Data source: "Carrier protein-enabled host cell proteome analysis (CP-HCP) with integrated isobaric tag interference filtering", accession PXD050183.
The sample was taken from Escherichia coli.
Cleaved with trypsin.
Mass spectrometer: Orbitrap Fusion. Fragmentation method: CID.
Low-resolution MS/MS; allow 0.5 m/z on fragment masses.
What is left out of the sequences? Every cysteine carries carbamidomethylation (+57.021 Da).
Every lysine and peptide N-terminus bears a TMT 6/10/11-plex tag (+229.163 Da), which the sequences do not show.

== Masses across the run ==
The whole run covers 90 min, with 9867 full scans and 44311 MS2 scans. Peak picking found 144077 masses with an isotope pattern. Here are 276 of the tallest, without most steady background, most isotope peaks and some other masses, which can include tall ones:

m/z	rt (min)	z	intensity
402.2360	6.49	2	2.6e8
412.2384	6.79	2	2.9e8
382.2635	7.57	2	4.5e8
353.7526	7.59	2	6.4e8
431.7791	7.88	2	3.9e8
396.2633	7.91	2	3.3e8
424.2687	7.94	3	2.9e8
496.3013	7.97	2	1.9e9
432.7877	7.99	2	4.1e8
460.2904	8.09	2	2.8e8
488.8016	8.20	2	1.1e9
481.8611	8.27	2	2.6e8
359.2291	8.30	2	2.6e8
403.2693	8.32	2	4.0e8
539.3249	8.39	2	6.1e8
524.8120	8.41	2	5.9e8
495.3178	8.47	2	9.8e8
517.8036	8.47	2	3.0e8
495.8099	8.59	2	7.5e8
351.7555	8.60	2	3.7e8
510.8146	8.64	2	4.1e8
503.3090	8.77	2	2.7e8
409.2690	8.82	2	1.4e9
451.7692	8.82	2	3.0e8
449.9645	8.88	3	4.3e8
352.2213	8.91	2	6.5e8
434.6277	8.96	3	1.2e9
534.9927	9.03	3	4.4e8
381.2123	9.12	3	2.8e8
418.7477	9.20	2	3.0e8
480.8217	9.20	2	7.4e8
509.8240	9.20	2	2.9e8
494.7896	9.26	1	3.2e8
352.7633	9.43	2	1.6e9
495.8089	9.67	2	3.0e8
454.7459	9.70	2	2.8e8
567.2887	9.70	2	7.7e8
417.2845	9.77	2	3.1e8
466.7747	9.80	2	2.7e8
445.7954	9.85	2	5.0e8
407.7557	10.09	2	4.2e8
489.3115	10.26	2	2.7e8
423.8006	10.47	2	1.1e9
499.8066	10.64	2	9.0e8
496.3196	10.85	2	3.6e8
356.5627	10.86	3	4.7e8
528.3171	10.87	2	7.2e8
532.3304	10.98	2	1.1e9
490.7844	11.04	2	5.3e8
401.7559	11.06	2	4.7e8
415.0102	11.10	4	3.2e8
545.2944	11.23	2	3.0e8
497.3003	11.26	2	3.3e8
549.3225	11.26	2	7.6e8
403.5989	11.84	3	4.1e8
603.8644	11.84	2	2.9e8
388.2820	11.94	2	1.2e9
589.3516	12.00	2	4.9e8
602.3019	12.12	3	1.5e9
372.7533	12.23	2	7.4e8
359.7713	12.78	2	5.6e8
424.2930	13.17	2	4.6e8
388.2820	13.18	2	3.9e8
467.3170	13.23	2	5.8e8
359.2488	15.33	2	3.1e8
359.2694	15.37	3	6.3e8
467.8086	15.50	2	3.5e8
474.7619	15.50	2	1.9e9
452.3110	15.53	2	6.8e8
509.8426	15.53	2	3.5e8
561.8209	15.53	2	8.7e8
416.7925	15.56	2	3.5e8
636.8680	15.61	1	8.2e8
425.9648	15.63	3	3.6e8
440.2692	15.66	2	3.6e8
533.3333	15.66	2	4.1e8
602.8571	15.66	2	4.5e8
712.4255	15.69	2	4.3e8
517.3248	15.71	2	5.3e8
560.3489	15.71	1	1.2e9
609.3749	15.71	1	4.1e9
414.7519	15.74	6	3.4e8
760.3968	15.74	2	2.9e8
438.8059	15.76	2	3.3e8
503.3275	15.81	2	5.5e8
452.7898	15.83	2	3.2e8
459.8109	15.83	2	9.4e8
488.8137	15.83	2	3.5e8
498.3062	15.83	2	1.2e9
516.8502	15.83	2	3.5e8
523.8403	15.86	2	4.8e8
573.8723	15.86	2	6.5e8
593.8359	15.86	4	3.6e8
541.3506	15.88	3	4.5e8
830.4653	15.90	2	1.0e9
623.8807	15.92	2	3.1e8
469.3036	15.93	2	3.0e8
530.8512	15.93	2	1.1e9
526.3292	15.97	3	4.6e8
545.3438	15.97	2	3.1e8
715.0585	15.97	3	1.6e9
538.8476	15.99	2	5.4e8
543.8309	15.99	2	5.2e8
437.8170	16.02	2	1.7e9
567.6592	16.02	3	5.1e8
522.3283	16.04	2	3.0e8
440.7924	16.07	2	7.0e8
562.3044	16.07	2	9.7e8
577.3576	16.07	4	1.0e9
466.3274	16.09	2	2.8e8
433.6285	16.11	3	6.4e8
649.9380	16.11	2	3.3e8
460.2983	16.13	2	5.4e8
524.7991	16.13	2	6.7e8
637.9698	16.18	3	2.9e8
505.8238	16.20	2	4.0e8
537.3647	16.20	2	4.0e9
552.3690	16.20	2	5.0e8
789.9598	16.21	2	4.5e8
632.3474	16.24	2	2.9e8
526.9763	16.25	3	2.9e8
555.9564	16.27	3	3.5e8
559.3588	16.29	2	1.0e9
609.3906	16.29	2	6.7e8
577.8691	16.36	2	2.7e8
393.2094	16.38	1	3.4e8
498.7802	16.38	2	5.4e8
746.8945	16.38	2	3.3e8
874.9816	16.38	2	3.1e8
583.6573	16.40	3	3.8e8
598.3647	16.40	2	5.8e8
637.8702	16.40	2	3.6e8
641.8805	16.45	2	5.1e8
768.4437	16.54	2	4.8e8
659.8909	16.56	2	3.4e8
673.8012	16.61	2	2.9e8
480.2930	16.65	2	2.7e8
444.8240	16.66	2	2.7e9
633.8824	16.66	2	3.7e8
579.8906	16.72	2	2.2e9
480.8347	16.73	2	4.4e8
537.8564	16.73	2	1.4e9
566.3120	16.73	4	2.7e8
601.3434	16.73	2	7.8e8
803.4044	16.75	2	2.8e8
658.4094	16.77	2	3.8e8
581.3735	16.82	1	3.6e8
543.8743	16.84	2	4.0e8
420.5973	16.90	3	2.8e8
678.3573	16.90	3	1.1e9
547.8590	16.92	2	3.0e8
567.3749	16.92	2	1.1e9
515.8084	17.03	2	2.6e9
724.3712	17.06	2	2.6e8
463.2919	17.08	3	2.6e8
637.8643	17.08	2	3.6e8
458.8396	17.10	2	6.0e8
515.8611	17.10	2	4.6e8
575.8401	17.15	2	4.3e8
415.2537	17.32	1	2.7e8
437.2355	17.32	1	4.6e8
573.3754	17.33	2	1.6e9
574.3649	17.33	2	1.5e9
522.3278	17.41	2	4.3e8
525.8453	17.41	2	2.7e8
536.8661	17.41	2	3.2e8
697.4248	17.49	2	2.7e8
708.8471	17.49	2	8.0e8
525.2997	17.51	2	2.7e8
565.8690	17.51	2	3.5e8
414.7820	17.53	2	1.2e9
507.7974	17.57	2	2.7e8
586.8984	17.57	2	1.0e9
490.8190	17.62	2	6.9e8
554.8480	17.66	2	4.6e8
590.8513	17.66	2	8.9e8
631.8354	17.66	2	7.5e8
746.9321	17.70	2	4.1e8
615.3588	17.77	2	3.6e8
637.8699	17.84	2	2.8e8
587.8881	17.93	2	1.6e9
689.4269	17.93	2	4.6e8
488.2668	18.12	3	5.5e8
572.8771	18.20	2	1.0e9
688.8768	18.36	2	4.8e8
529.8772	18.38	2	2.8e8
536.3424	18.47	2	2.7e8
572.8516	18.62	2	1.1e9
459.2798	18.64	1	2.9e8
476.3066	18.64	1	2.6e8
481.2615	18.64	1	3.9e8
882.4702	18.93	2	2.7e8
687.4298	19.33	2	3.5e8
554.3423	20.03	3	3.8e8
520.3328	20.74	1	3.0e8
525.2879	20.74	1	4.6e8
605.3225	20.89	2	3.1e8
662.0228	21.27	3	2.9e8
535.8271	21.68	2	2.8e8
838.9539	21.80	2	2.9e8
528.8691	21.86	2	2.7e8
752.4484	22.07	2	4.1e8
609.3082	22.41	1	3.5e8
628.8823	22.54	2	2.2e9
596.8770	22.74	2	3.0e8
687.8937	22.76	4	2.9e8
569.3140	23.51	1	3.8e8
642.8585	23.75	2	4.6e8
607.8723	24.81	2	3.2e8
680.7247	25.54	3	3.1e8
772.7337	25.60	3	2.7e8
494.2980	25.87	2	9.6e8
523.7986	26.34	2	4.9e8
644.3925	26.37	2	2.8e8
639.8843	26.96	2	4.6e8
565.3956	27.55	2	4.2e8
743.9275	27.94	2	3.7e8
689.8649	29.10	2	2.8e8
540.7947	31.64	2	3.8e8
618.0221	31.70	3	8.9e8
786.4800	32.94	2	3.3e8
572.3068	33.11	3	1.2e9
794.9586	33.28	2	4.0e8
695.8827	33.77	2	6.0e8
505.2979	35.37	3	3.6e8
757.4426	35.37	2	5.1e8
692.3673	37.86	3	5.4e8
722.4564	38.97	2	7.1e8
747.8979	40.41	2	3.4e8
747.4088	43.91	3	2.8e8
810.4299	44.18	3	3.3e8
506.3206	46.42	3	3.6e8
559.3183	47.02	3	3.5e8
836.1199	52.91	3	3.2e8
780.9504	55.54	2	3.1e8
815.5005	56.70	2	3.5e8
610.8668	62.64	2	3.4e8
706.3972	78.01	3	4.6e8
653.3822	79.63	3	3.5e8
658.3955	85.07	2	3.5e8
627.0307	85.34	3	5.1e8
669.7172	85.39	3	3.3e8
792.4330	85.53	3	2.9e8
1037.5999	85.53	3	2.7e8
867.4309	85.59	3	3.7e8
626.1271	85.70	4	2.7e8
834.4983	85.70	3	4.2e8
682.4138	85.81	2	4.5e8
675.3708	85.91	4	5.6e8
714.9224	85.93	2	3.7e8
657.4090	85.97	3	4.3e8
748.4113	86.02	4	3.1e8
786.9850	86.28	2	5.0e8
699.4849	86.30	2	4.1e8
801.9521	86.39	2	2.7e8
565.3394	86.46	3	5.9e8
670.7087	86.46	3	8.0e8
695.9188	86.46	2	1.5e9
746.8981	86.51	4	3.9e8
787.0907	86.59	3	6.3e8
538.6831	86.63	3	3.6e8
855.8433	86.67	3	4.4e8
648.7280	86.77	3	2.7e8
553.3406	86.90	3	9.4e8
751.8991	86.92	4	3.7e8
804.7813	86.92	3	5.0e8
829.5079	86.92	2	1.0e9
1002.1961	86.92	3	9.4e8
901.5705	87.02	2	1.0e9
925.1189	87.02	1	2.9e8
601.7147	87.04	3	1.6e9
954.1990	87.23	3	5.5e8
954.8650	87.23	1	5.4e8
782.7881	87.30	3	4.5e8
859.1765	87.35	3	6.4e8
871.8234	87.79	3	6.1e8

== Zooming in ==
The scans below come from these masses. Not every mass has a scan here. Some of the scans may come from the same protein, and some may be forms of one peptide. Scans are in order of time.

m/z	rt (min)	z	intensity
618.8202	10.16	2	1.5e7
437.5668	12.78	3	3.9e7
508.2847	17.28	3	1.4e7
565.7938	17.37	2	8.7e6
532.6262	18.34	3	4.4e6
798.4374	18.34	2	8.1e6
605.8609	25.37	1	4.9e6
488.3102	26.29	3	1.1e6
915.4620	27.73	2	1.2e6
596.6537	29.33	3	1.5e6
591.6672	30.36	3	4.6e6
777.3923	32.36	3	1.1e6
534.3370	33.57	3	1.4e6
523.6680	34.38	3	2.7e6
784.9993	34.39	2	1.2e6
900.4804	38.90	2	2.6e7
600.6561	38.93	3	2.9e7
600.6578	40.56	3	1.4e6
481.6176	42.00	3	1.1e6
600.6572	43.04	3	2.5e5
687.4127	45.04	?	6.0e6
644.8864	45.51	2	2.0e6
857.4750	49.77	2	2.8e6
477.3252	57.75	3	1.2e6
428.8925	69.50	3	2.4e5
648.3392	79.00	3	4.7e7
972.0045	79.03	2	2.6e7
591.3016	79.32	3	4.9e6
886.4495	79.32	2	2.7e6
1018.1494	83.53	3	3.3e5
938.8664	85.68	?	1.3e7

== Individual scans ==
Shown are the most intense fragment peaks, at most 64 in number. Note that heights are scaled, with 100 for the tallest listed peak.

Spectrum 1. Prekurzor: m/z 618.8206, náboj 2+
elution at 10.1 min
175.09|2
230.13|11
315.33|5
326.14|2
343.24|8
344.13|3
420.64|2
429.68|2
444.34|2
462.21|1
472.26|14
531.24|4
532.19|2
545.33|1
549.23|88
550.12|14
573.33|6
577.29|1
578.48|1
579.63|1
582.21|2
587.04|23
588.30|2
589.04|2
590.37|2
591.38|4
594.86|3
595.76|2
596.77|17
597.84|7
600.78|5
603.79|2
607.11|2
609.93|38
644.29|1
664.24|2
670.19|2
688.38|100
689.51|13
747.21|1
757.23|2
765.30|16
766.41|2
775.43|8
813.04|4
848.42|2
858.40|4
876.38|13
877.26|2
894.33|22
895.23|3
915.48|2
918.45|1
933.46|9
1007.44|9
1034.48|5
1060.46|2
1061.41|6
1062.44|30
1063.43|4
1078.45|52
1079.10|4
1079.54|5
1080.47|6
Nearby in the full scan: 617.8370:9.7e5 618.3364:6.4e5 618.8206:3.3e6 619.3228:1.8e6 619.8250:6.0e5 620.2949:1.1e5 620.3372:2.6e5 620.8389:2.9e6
Best candidate: IETDSTGER, 0.99
Peak identities:
y1	175.09
y5	549.23
y6	664.24
y7	765.30
y8	894.33
b1	343.24
b2	472.26
b3	573.33
b4	688.38
b5	775.43
b6	876.38
b7	933.46
b8	1062.44
y5-H2O	531.24
b6-H2O	858.40
b7-H2O	915.48
a1	315.33
a3	545.33
a8	1034.48
precursor-H2O++	609.93
y5 13C	550.12
b4 13C	689.51
y7 13C	766.41
y8 13C	895.23
b8 13C	1063.43

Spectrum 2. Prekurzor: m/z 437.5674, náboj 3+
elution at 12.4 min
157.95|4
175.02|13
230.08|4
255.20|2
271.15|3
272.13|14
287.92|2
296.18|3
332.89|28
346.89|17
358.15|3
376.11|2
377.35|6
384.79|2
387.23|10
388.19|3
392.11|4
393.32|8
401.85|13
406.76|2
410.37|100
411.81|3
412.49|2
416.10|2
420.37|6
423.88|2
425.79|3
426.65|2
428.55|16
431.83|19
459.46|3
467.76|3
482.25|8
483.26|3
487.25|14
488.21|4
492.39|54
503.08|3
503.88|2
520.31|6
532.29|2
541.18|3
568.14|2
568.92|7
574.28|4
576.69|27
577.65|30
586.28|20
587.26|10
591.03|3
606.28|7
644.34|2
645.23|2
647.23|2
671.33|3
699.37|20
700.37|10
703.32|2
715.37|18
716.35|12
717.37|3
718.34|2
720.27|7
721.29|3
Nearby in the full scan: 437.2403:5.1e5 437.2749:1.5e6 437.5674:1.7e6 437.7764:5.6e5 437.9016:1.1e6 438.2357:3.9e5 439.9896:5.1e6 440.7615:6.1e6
Best candidate: FDNNYRPR, 0.99
Peak identities:
y1	175.02
y2	272.13
y4++	296.18
y6++	410.37
y7++	467.76
b1	377.35
b2	492.39
b3	606.28
b4	720.27
precursor-H2O+++	431.83
b4 13C	721.29

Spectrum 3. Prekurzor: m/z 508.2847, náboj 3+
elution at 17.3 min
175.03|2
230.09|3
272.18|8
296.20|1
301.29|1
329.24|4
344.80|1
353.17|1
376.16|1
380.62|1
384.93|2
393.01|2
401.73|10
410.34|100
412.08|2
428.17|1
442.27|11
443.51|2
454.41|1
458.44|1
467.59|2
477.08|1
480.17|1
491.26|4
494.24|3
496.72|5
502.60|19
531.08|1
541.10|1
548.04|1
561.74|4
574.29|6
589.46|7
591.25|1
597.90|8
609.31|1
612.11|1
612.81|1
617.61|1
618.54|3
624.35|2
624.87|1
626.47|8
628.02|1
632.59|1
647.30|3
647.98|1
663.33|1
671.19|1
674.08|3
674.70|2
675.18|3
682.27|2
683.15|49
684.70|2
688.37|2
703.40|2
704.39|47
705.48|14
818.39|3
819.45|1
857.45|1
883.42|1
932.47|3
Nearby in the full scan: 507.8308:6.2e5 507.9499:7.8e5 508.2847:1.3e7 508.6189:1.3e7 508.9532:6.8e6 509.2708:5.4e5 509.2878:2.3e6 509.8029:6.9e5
Compared with scan 2, this peptide measures about 212.15 Da heavier. The peaks in common include that scan's y2. Shifted by that mass: scan 2's b1 to 589.46 (b3 here), b2 to 704.39 (b4 here), b3 to 818.39 (b5 here), b4 to 932.47 (b6 here).
Best candidate: VIFDNNYRPR, 0.99
Peak identities:
y2	272.18
y9++	597.90
b1	329.24
b2	442.27
b3	589.46
b4	704.39
b5	818.39
b6	932.47
b8++	626.47
y4-NH3	574.29
precursor-H2O+++	502.60
b4 13C	705.48

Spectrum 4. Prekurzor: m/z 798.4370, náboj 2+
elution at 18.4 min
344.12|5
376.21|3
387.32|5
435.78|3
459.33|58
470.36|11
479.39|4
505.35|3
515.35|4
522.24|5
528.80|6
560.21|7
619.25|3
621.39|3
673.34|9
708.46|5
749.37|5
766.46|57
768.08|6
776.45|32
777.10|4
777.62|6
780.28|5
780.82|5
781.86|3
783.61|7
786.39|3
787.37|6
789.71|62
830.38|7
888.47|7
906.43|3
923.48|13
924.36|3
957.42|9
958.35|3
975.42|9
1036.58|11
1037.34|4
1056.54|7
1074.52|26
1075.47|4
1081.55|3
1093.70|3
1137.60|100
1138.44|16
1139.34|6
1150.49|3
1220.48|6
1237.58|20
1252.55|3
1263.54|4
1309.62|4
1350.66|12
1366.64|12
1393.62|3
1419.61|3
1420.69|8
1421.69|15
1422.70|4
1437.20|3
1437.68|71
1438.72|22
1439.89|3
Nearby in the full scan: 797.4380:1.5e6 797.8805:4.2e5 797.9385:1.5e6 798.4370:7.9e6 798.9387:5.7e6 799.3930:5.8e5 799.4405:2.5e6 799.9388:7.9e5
Best candidate: GGDTLNTSVYIAR, 0.99
Peak identities:
y4	522.24
y5	621.39
y6	708.46
y8	923.48
y9	1036.58
y10	1137.60
y11	1252.55
y12	1309.62
b2	344.12
b3	459.33
b4	560.21
b5	673.34
b6	787.37
b7	888.47
b8	975.42
b9	1074.52
b10	1237.58
b11	1350.66
b12	1421.69
y8-NH3	906.43
b8-H2O	957.42
b9-H2O	1056.54
b10-NH3	1220.48
precursor-H2O++	789.71
y8 13C	924.36
b9 13C	1075.47
y10 13C	1138.44
b12 13C	1422.70

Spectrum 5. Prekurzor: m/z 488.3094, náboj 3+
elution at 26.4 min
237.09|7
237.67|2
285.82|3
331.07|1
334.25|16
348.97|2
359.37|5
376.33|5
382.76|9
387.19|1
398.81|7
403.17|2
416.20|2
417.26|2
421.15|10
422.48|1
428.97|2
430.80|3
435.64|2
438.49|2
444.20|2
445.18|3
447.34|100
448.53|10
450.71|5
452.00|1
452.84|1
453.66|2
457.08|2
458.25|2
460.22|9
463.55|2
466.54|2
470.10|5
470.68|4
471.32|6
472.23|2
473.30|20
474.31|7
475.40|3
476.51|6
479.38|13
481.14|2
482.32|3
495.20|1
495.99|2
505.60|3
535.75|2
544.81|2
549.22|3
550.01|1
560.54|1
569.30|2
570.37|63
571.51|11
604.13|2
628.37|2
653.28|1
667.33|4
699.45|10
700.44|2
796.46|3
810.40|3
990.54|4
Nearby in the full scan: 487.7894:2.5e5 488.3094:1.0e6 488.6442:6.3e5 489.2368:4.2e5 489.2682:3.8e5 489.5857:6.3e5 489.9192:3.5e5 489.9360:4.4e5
Best candidate: NLLPPPEPK, 0.99
Peak identities:
y1	376.33
y2	473.30
y4	699.45
y5	796.46
y5++	398.81
y6++	447.34
b3	570.37
b4	667.33
b4++	334.25
b5++	382.76
b7	990.54
y2 13C	474.31
b3 13C	571.51
y4 13C	700.44

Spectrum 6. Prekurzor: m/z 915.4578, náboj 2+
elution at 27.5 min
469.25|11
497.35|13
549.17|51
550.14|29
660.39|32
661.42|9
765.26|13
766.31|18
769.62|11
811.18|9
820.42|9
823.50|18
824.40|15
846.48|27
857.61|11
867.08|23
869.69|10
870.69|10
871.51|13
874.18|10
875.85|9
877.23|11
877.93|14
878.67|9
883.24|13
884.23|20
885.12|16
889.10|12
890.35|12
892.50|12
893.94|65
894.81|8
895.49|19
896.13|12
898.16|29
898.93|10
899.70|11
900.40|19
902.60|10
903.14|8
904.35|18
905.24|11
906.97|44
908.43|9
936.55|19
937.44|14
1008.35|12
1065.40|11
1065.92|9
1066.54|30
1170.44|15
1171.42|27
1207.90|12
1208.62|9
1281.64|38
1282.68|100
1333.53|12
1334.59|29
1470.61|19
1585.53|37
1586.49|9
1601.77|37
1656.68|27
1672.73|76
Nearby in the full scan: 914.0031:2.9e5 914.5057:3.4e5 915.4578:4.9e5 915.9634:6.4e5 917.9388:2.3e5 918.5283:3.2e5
Relative to scan 1, this peptide measures about 593.27 Da heavier. Shared peaks include scan 1's y5 and y7. Shifted by that mass: that scan's b1 to 936.55 (b6 here), b4 to 1281.64 (b9 here).
Best candidate: PGLYYIETDSTGER, 0.65
Peak identities:
y5	549.17
y7	765.26
y10	1170.44
y11	1333.53
b3	497.35
b4	660.39
b5	823.50
b6	936.55
b9	1281.64
a3	469.25
b4 13C	661.42

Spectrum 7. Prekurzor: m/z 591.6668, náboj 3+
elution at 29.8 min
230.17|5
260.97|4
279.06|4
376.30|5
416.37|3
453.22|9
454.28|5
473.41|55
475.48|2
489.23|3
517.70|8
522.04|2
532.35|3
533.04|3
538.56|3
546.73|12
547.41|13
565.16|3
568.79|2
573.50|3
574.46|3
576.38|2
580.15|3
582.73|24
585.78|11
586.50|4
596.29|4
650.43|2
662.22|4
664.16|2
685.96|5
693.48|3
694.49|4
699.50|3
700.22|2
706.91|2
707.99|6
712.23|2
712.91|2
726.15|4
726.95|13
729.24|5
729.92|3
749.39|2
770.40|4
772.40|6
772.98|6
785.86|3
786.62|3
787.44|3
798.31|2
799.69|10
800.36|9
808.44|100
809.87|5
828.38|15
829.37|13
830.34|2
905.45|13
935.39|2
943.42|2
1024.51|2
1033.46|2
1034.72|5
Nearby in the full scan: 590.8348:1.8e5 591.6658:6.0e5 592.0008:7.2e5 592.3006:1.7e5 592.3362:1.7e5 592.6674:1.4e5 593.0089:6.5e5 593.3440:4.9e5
Best candidate: ENKDFVPYFR, 0.99
Peak identities:
y6	828.38
y9++	707.99
b2	473.41
b5++	546.73
b9++	800.36
precursor-H2O+++	585.78

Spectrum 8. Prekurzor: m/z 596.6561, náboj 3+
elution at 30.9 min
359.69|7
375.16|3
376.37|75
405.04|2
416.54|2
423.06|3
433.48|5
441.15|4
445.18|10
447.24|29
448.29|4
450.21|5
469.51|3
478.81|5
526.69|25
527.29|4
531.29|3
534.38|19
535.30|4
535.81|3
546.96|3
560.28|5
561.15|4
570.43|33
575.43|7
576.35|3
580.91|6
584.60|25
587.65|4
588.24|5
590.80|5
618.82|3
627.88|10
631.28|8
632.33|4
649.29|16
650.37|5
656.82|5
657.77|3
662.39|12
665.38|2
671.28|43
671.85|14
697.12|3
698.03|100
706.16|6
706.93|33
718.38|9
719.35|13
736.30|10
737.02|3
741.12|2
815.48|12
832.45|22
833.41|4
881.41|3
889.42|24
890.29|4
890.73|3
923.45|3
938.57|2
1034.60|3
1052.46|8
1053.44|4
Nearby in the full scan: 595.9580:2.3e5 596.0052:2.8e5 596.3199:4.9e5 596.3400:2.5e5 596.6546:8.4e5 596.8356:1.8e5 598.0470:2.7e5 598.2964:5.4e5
Best candidate: QMVMIGYSDSAK, 0.99
Peak identities:
y1	376.37
y2	447.24
y3	534.38
y4	649.29
y5	736.30
y6++	450.21
y7++	478.81
b3	588.24
b4	719.35
b5	832.45
b6	889.42
b6++	445.18
b7	1052.46
b8++	570.43
b9++	627.88
b10++	671.28
b11++	706.93
y4-H2O	631.28
y5-H2O	718.38
b10-H2O++	662.39
b11-H2O++	698.03
a3	560.28
y2 13C	448.29
b5 13C	833.41
b6 13C	890.29
b7 13C	1053.44

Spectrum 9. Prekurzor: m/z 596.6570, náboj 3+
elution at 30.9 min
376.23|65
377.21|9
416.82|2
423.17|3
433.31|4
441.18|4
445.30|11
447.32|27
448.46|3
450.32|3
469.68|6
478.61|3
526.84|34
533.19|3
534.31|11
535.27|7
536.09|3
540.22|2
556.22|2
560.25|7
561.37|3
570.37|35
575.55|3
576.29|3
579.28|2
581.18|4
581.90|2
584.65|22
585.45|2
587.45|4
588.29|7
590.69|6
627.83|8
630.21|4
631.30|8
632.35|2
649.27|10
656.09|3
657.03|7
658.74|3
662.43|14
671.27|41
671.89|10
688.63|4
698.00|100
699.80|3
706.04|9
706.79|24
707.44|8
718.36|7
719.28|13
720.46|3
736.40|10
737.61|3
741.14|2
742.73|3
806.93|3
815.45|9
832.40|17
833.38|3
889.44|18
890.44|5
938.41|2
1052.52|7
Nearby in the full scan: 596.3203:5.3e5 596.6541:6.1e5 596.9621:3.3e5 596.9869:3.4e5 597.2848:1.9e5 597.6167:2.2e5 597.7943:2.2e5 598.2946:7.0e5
Same precursor as scan 8 and at about the same time. Recurring here: that scan's b9++, b10++, y1, y2, y3, y4, y5 and y6++.
Best candidate: QMVMIGYSDSAK, 0.99
Peak identities:
y1	376.23
y2	447.32
y3	534.31
y4	649.27
y5	736.40
y6++	450.32
b3	588.29
b4	719.28
b5	832.40
b6	889.44
b6++	445.30
b7	1052.52
b7++	526.84
b8++	570.37
b9++	627.83
b10++	671.27
y4-H2O	631.30
y5-H2O	718.36
b5-NH3	815.45
b10-H2O++	662.43
b11-H2O++	698.00
b11++ or y11-H2O++	706.79
y1 13C	377.21
y2 13C	448.46
b4 13C	720.46
b5 13C	833.38
b6 13C	890.44

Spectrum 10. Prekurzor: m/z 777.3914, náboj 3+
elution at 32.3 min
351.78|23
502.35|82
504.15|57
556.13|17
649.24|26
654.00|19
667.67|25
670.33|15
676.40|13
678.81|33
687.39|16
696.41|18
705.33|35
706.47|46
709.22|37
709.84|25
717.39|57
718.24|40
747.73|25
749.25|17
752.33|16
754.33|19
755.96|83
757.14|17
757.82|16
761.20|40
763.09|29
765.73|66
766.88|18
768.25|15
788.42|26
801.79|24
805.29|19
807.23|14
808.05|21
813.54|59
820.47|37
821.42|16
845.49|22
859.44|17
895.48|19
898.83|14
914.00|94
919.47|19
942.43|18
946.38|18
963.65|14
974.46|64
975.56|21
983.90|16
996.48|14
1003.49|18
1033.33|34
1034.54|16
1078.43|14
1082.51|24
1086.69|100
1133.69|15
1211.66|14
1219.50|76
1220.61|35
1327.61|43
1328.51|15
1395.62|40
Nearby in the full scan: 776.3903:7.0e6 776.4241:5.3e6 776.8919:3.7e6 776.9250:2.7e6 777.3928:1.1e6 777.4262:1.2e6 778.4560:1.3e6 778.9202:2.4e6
Best candidate: QMLDAWHGENVDTSLTQR, 0.99
Peak identities:
y6	705.33
y7	820.47
y8	919.47
y11	1219.50
y12++	678.81
y14++	807.23
b4	717.39
b5	788.42
b6	974.46
b9++	649.24
b10++	706.47
b11++	755.96
b12++	813.54
b17++	1078.43
y6-H2O	687.39
y7 13C	821.42
b6 13C	975.56
y11 13C	1220.61

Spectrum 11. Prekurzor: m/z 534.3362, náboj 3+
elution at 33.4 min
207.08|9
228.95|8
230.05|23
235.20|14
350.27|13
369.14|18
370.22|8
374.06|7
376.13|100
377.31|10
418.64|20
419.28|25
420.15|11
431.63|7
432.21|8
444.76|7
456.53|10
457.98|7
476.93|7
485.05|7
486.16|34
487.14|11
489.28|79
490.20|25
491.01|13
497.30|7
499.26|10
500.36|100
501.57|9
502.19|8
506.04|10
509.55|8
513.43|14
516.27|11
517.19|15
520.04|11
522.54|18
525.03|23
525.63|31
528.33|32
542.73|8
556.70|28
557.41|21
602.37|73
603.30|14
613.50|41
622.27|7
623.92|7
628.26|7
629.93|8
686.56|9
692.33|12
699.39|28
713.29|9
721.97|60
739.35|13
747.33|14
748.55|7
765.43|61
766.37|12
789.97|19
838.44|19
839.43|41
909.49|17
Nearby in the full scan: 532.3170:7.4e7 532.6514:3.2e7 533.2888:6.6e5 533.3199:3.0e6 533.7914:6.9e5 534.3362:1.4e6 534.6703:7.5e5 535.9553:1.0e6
Best candidate: IATSYPHLLK, 0.99
Peak identities:
y1	376.13
y2	489.28
y4	739.35
y5++	418.64
y9++	629.93
b5	765.43
b6++	431.63
b8++	556.70
b9++	613.50
b3-H2O	497.30
b5-H2O++	374.06
y6++ or b7++	500.36
y3 or b4	602.37
precursor-H2O+++	528.33
y1 13C	377.31
y2 13C	490.20
b5 13C	766.37

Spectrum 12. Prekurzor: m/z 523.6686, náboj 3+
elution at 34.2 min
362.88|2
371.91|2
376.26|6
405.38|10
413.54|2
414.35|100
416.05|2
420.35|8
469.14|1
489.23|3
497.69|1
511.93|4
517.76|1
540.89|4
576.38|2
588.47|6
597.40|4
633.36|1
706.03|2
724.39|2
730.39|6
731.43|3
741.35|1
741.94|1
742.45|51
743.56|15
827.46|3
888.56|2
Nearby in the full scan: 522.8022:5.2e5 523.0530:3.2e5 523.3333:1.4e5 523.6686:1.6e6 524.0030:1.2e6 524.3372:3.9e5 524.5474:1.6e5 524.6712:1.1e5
Best candidate: ALLSQPPGSLK, 0.99
Peak identities:
y1	376.26
y5	730.39
y6	827.46
b5	742.45
b6++	420.35
b9++	540.89
y6-H2O++	405.38
b5-H2O++	362.88
b10-H2O++	588.47
y6++ or b2	414.35
y5 13C	731.43
b5 13C	743.56

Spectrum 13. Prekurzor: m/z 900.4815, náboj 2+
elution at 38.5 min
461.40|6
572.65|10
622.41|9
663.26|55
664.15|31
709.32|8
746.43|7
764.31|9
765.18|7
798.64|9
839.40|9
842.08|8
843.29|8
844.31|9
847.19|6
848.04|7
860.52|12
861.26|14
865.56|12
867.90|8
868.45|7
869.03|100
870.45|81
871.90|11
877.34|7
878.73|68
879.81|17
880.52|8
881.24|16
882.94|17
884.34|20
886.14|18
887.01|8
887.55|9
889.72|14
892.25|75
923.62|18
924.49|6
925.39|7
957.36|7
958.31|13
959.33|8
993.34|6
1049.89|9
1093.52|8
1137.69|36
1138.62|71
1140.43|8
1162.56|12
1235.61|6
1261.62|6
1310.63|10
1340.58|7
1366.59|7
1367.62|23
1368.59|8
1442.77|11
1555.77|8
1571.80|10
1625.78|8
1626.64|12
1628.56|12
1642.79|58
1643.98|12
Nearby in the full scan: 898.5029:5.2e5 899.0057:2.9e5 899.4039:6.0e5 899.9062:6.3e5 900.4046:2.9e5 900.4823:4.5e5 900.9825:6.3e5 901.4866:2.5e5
Compared with scan 4, the neutral mass is about 204.09 Da heavier. Shared peaks include that scan's y8 and y10. Shifted by that mass: that scan's b3 to 663.26 (b5 here), b4 to 764.31 (b6 here), b5 to 877.34 (b7 here), b12 to 1625.78 (b14 here).
Best candidate: GFGGDTLNTSVYIAR, 0.90
Peak identities:
y8	923.62
y10	1137.69
y13	1366.59
b5	663.26
b6	764.31
b7	877.34
b14	1625.78
y11-NH3	1235.61
b6-H2O	746.43
b10-NH3	1162.56
b11-NH3	1261.62
b5 13C	664.15
y8 13C	924.49

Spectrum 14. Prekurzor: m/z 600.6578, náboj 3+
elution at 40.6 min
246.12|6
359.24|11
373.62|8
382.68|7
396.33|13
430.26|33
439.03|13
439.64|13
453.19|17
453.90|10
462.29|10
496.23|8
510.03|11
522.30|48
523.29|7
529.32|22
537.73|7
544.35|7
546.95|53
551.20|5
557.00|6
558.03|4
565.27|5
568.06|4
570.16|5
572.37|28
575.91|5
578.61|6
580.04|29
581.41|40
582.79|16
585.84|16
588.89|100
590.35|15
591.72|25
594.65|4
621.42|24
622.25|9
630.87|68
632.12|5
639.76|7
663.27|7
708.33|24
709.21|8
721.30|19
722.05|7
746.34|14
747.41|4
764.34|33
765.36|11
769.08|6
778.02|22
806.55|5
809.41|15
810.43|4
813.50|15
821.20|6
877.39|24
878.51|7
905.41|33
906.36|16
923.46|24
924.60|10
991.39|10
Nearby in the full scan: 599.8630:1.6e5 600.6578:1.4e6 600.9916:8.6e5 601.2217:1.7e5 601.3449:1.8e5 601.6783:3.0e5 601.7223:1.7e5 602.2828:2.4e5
The same neutral mass as scan 13, in a different charge state, but 2 min later. Recurring here: scan 13's b5, b6, b7 and y8.
Best candidate: GFGGDTLNTSVYIAR, 0.99
Peak identities:
y2	246.12
y3	359.24
y4	522.30
y5	621.42
y6	708.33
y7	809.41
y8	923.46
y8++	462.29
b5	663.27
b6	764.34
b7	877.39
b8	991.39
b8++	496.23
b9++	546.95
b10++	590.35
b11++	639.76
b12++	721.30
b13++	778.02
b14++	813.50
y7-H2O++	396.33
y8-H2O++	453.19
b6-H2O	746.34
b7-H2O++	430.26
b9-H2O++	537.73
b10-H2O++	581.41
b11-H2O++	630.87
y4 13C	523.29
y5 13C	622.25
y6 13C	709.21
b6-H2O 13C	747.41
b6 13C	765.36
y7 13C	810.43
b7 13C	878.51
y8 13C	924.60

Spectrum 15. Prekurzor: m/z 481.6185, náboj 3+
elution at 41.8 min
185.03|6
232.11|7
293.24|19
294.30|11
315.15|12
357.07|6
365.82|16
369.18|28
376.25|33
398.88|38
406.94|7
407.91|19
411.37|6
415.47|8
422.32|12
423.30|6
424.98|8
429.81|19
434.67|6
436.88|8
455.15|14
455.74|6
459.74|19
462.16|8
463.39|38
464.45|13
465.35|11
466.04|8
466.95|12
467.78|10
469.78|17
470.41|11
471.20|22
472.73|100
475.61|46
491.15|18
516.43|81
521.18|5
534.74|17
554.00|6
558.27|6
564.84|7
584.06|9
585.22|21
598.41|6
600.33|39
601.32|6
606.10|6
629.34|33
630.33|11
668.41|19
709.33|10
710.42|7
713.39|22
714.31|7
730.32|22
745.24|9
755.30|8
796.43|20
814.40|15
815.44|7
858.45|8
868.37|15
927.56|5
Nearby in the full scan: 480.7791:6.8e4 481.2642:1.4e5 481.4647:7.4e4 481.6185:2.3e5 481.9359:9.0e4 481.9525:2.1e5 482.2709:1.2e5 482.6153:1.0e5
Best candidate: AGIELTLFHGR, 0.99
Peak identities:
y2	232.11
y3	369.18
y3++	185.03
y4	516.43
y5	629.34
y5++	315.15
y6	730.32
y6++	365.82
y7++	422.32
b3	471.20
b4	600.33
b5	713.39
b6	814.40
b6++	407.91
b7	927.56
b6-H2O	796.43
b6-H2O++	398.88
precursor-H2O+++	475.61
b4 13C	601.32
y5 13C	630.33
b5 13C	714.31
b6 13C	815.44

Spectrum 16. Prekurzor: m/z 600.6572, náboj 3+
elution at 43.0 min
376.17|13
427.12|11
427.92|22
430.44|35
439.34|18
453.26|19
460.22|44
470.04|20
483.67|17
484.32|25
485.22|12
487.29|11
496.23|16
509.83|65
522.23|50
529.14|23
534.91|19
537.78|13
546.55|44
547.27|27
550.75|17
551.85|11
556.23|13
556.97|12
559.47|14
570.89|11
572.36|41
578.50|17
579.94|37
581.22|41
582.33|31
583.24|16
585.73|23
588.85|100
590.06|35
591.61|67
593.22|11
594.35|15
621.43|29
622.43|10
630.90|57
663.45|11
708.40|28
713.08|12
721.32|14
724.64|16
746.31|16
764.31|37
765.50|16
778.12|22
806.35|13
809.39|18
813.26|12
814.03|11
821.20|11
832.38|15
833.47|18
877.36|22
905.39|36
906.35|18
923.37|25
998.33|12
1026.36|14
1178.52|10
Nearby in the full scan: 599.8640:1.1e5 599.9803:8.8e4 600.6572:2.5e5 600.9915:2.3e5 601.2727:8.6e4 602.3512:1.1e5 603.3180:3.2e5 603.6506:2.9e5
The same neutral mass as scan 13, at another charge, but 5 min later. Shared peaks include that scan's b6, b7 and y8.
Best candidate: GFGGDTLNTSVYIAR, 0.99
Peak identities:
y4	522.23
y5	621.43
y6	708.40
y7	809.39
y8	923.37
b6	764.31
b7	877.36
b7++	439.34
b8++	496.23
b9++	546.55
b12++	721.32
b13++	778.12
b6-H2O	746.31
b7-H2O++	430.44
b8-H2O++	487.29
b9-H2O++	537.78
b10-H2O++	581.22
b11-H2O++	630.90
y5 13C	622.43
b6 13C	765.50

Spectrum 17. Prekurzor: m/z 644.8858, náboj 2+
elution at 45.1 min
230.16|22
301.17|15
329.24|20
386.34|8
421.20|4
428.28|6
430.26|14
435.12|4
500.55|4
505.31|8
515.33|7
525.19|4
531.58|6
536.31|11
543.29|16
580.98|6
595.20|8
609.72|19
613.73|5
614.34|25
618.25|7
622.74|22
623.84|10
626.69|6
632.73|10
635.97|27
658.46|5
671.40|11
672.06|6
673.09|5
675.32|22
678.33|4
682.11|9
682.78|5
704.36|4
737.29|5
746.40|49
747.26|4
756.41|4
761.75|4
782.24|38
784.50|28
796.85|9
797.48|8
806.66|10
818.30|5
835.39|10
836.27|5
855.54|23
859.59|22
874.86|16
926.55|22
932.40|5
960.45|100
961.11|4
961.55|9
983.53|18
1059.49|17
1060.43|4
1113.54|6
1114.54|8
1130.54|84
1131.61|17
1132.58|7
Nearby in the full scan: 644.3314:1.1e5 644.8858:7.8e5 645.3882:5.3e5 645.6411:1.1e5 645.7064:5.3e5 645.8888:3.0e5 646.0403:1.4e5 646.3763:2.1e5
Best candidate: VTIAGIAAGMR, 0.99
Peak identities:
y5	505.31
y6	618.25
y7	675.32
y8	746.40
y9	859.59
y10	960.45
b1	329.24
b2	430.26
b3	543.29
b4	614.34
b5	671.40
b6	784.50
b7	855.54
b8	926.55
b9	983.53
b10	1114.54
a1	301.17
a3	515.33
precursor-H2O++	635.97
y8 13C	747.26

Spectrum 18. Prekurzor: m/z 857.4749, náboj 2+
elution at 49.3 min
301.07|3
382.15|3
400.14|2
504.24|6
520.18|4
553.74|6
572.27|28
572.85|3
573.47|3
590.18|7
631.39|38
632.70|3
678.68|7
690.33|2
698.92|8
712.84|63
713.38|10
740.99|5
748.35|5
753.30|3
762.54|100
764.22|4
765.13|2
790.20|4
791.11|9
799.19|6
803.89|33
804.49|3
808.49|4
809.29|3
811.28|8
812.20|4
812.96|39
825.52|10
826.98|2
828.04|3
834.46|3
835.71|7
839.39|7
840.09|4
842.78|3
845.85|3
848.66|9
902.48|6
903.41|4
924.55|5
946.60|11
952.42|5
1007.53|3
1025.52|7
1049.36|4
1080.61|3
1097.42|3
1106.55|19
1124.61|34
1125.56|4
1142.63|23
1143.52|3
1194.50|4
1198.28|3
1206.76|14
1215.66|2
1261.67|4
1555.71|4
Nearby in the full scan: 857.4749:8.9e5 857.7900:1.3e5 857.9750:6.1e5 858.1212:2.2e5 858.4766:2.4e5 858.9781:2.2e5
Best candidate: QVDPAALTVHYVTA, 0.99
Peak identities:
y5	590.18
y11	1142.63
b3	572.27
b6	811.28
b7	924.55
b8	1025.52
b9	1124.61
b10	1261.67
b10++	631.39
b11++	712.84
b12++	762.54
b13++	812.96
b8-H2O	1007.53
b9-H2O	1106.55
b13-H2O++	803.89
precursor-H2O++	848.66
b6 13C	812.20
b9 13C	1125.56
y11 13C	1143.52

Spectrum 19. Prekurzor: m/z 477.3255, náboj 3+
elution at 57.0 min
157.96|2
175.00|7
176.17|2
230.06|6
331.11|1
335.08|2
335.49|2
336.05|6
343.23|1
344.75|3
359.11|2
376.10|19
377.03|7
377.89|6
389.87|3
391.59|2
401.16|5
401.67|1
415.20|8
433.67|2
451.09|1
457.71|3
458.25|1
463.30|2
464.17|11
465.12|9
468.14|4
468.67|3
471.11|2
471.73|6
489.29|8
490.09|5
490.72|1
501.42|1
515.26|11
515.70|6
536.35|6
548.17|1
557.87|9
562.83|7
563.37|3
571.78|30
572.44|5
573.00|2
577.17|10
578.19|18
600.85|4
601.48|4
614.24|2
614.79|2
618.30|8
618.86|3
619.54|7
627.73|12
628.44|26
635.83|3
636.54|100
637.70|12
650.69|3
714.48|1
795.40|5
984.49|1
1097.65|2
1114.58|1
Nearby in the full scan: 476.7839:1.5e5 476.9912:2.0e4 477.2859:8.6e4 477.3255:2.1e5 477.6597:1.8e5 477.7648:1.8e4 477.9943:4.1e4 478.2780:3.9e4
Best candidate: EKLLSLLR, 0.99
Peak identities:
y1	175.00
y3	401.16
y5	601.48
y6	714.48
y7++	536.35
b5++	515.26
b6++	571.78
b7++	628.44

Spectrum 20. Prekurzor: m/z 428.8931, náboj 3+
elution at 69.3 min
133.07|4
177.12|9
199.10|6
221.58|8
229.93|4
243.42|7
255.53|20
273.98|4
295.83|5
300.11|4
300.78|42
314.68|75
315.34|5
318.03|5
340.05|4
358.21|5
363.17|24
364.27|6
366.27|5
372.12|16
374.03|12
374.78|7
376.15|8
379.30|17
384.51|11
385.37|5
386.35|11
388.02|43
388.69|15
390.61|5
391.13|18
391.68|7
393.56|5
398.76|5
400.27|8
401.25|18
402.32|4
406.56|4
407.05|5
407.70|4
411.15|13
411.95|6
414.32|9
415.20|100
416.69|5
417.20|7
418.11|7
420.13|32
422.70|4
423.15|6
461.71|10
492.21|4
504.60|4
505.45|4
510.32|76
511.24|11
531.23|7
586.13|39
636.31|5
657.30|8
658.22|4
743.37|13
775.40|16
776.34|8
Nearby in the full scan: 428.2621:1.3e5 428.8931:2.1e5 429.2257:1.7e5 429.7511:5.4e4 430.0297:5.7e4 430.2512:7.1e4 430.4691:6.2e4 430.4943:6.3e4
Best candidate: DWPFFSTR, 0.95
Peak identities:
y3	363.17
y4	510.32
y4++	255.53
y5	657.30
b2	531.23
b3++	314.68
b4	775.40
b4++	388.02
b4-H2O++	379.30
b5++ or y7-H2O++	461.71
y3 13C	364.27
y4 13C	511.24
y5 13C	658.22
b4 13C	776.34

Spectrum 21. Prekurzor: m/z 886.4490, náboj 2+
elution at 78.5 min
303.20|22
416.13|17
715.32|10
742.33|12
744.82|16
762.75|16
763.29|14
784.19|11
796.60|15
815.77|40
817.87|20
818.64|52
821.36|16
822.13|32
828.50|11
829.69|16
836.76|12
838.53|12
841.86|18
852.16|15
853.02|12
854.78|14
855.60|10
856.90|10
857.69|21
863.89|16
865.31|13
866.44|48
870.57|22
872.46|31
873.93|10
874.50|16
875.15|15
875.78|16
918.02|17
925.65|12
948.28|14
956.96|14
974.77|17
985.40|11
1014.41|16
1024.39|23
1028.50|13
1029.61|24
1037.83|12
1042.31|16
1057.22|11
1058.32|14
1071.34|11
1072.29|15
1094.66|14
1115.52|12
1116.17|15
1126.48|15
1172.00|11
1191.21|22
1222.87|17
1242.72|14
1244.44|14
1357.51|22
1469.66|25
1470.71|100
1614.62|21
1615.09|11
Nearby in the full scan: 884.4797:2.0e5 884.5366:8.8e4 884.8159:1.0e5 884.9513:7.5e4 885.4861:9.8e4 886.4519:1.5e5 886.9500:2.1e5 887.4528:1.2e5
Best candidate: ADLWLAEYYDQR, 0.90
Peak identities:
y2	303.20
y8	1057.22
b2	416.13
b4	715.32
b5	828.50
b7	1028.50
b10	1469.66

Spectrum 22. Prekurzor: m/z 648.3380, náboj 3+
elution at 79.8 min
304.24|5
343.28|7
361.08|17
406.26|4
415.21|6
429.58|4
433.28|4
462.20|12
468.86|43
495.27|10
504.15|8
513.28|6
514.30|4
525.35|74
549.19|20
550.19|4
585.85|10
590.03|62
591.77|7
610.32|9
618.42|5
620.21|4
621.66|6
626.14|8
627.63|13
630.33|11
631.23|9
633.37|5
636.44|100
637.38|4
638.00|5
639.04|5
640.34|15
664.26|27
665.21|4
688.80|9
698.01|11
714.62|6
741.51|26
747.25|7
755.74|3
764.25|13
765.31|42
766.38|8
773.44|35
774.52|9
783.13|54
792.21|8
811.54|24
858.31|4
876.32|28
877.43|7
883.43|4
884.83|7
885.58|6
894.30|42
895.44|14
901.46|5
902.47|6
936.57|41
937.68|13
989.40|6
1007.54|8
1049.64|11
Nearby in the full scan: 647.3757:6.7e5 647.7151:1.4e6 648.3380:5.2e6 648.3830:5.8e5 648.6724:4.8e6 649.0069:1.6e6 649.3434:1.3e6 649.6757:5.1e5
Compared with scan 1, the neutral mass is about 706.37 Da heavier. The peaks in common include that scan's b1, y5, y6, y7 and y8.
Best candidate: LPGLYYIETDSTGER, 0.99
Peak identities:
y2	304.24
y3	361.08
y4	462.20
y5	549.19
y6	664.26
y7	765.31
y8	894.30
y9	1007.54
y9++	504.15
y10++	585.85
b1	343.28
b4	610.32
b5	773.44
b6	936.57
b6++	468.86
b7	1049.64
b7++	525.35
b8++	590.03
b9++	640.34
b10++	698.01
b11++	741.51
y9-H2O	989.40
y9-H2O++	495.27
b10-H2O++	688.80
b12-H2O++	783.13
b13-H2O++	811.54
y5 13C	550.19
y6 13C	665.21
y7 13C	766.38
b5 13C	774.52
y8 13C	895.44
b6 13C	937.68

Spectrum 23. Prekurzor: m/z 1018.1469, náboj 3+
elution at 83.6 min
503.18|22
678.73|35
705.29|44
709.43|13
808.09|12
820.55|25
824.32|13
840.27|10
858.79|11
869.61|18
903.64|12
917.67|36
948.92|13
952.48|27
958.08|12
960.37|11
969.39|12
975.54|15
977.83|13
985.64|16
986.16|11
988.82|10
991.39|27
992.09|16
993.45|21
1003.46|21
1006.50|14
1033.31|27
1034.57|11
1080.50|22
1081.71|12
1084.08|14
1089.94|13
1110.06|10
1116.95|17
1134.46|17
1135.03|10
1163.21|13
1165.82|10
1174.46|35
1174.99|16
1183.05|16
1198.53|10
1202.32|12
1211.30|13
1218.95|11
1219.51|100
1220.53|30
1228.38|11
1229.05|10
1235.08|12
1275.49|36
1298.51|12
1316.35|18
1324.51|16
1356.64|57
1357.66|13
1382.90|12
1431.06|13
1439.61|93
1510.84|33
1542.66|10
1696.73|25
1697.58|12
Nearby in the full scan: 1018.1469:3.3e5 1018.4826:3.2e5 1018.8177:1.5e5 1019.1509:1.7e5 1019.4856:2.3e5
Against scan 10, this peptide measures about 722.27 Da heavier. Shared peaks include scan 10's y6, y11 and y12++. Shifted by that mass, divided by the ion's charge: that scan's b5 to 1510.84 (b12 here), b6 to 1696.73 (b13 here), b11++ to 1116.95 (b18++ here), b12++ to 1174.46 (b19++ here), y7 to 1542.66 (y13 here).
Best candidate: GTDSFSQQMLDAWHGENVDTSLTQR, 0.99
Peak identities:
y6	705.29
y11	1219.51
y12	1356.64
y12++	678.73
y13	1542.66
y22++	1275.49
b3	503.18
b6	824.32
b7	952.48
b8	1080.50
b12	1510.84
b13	1696.73
b14++	917.67
b18++	1116.95
b19++	1174.46
b11 or b24++	1439.61
y11 13C	1220.53
y12 13C	1357.66
b13 13C	1697.58

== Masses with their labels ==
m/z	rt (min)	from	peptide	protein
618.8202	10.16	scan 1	IETDSTGER	kdgK
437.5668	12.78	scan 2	FDNNYRPR	kdgK
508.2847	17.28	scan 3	VIFDNNYRPR	kdgK
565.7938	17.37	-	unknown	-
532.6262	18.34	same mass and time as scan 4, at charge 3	GGDTLNTSVYIAR	kdgK
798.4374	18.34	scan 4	GGDTLNTSVYIAR	kdgK
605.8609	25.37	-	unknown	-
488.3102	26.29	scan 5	NLLPPPEPK	ppc
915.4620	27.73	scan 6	PGLYYIETDSTGER (uncertain)	kdgK, if the peptide is right
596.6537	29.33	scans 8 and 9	QMVMIGYSDSAK	ppc
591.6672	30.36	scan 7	ENKDFVPYFR	ppc
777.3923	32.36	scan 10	QMLDAWHGENVDTSLTQR	kdgK
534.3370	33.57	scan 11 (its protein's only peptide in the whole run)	IATSYPHLLK	hisG (rests on one peptide)
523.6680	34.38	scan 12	ALLSQPPGSLK	ppc
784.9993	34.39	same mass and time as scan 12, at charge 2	ALLSQPPGSLK	ppc
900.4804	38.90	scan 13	GFGGDTLNTSVYIAR	kdgK
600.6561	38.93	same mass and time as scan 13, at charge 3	GFGGDTLNTSVYIAR	kdgK
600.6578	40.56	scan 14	GFGGDTLNTSVYIAR	kdgK
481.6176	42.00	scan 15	AGIELTLFHGR	ppc
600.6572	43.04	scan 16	GFGGDTLNTSVYIAR	kdgK
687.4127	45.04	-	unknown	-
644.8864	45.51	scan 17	VTIAGIAAGMR	ppc
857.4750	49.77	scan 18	QVDPAALTVHYVTA	kdgK
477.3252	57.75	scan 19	EKLLSLLR	kdgK
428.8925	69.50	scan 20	DWPFFSTR	ppc
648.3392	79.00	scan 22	LPGLYYIETDSTGER	kdgK
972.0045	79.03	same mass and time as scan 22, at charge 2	LPGLYYIETDSTGER	kdgK
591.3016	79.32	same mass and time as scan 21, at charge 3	ADLWLAEYYDQR	ppc
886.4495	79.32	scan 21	ADLWLAEYYDQR	ppc
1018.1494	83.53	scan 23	GTDSFSQQMLDAWHGENVDTSLTQR	kdgK
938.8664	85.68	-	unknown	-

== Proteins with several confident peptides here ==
- Scans 1, 2, 3, 4, 10, 13, 14, 16, 18, 19, 22 and 23: 10 peptides of 2-dehydro-3-deoxygluconokinase (kdgK, P37647). These scans cover residues 25-53, 55-79, 84-98, 147-154 and 163-172 of its 309 residues. Scan 6 may belong here too.
- Scans 5, 7, 8, 9, 12, 15, 17, 20 and 21: 8 peptides of Phosphoenolpyruvate carboxylase (ppc, Q8X743). These scans cover residues 535-546, 571-581, 595-605, 642-650, 674-683, 756-763, 774-785 and 870-880 of its 883 residues.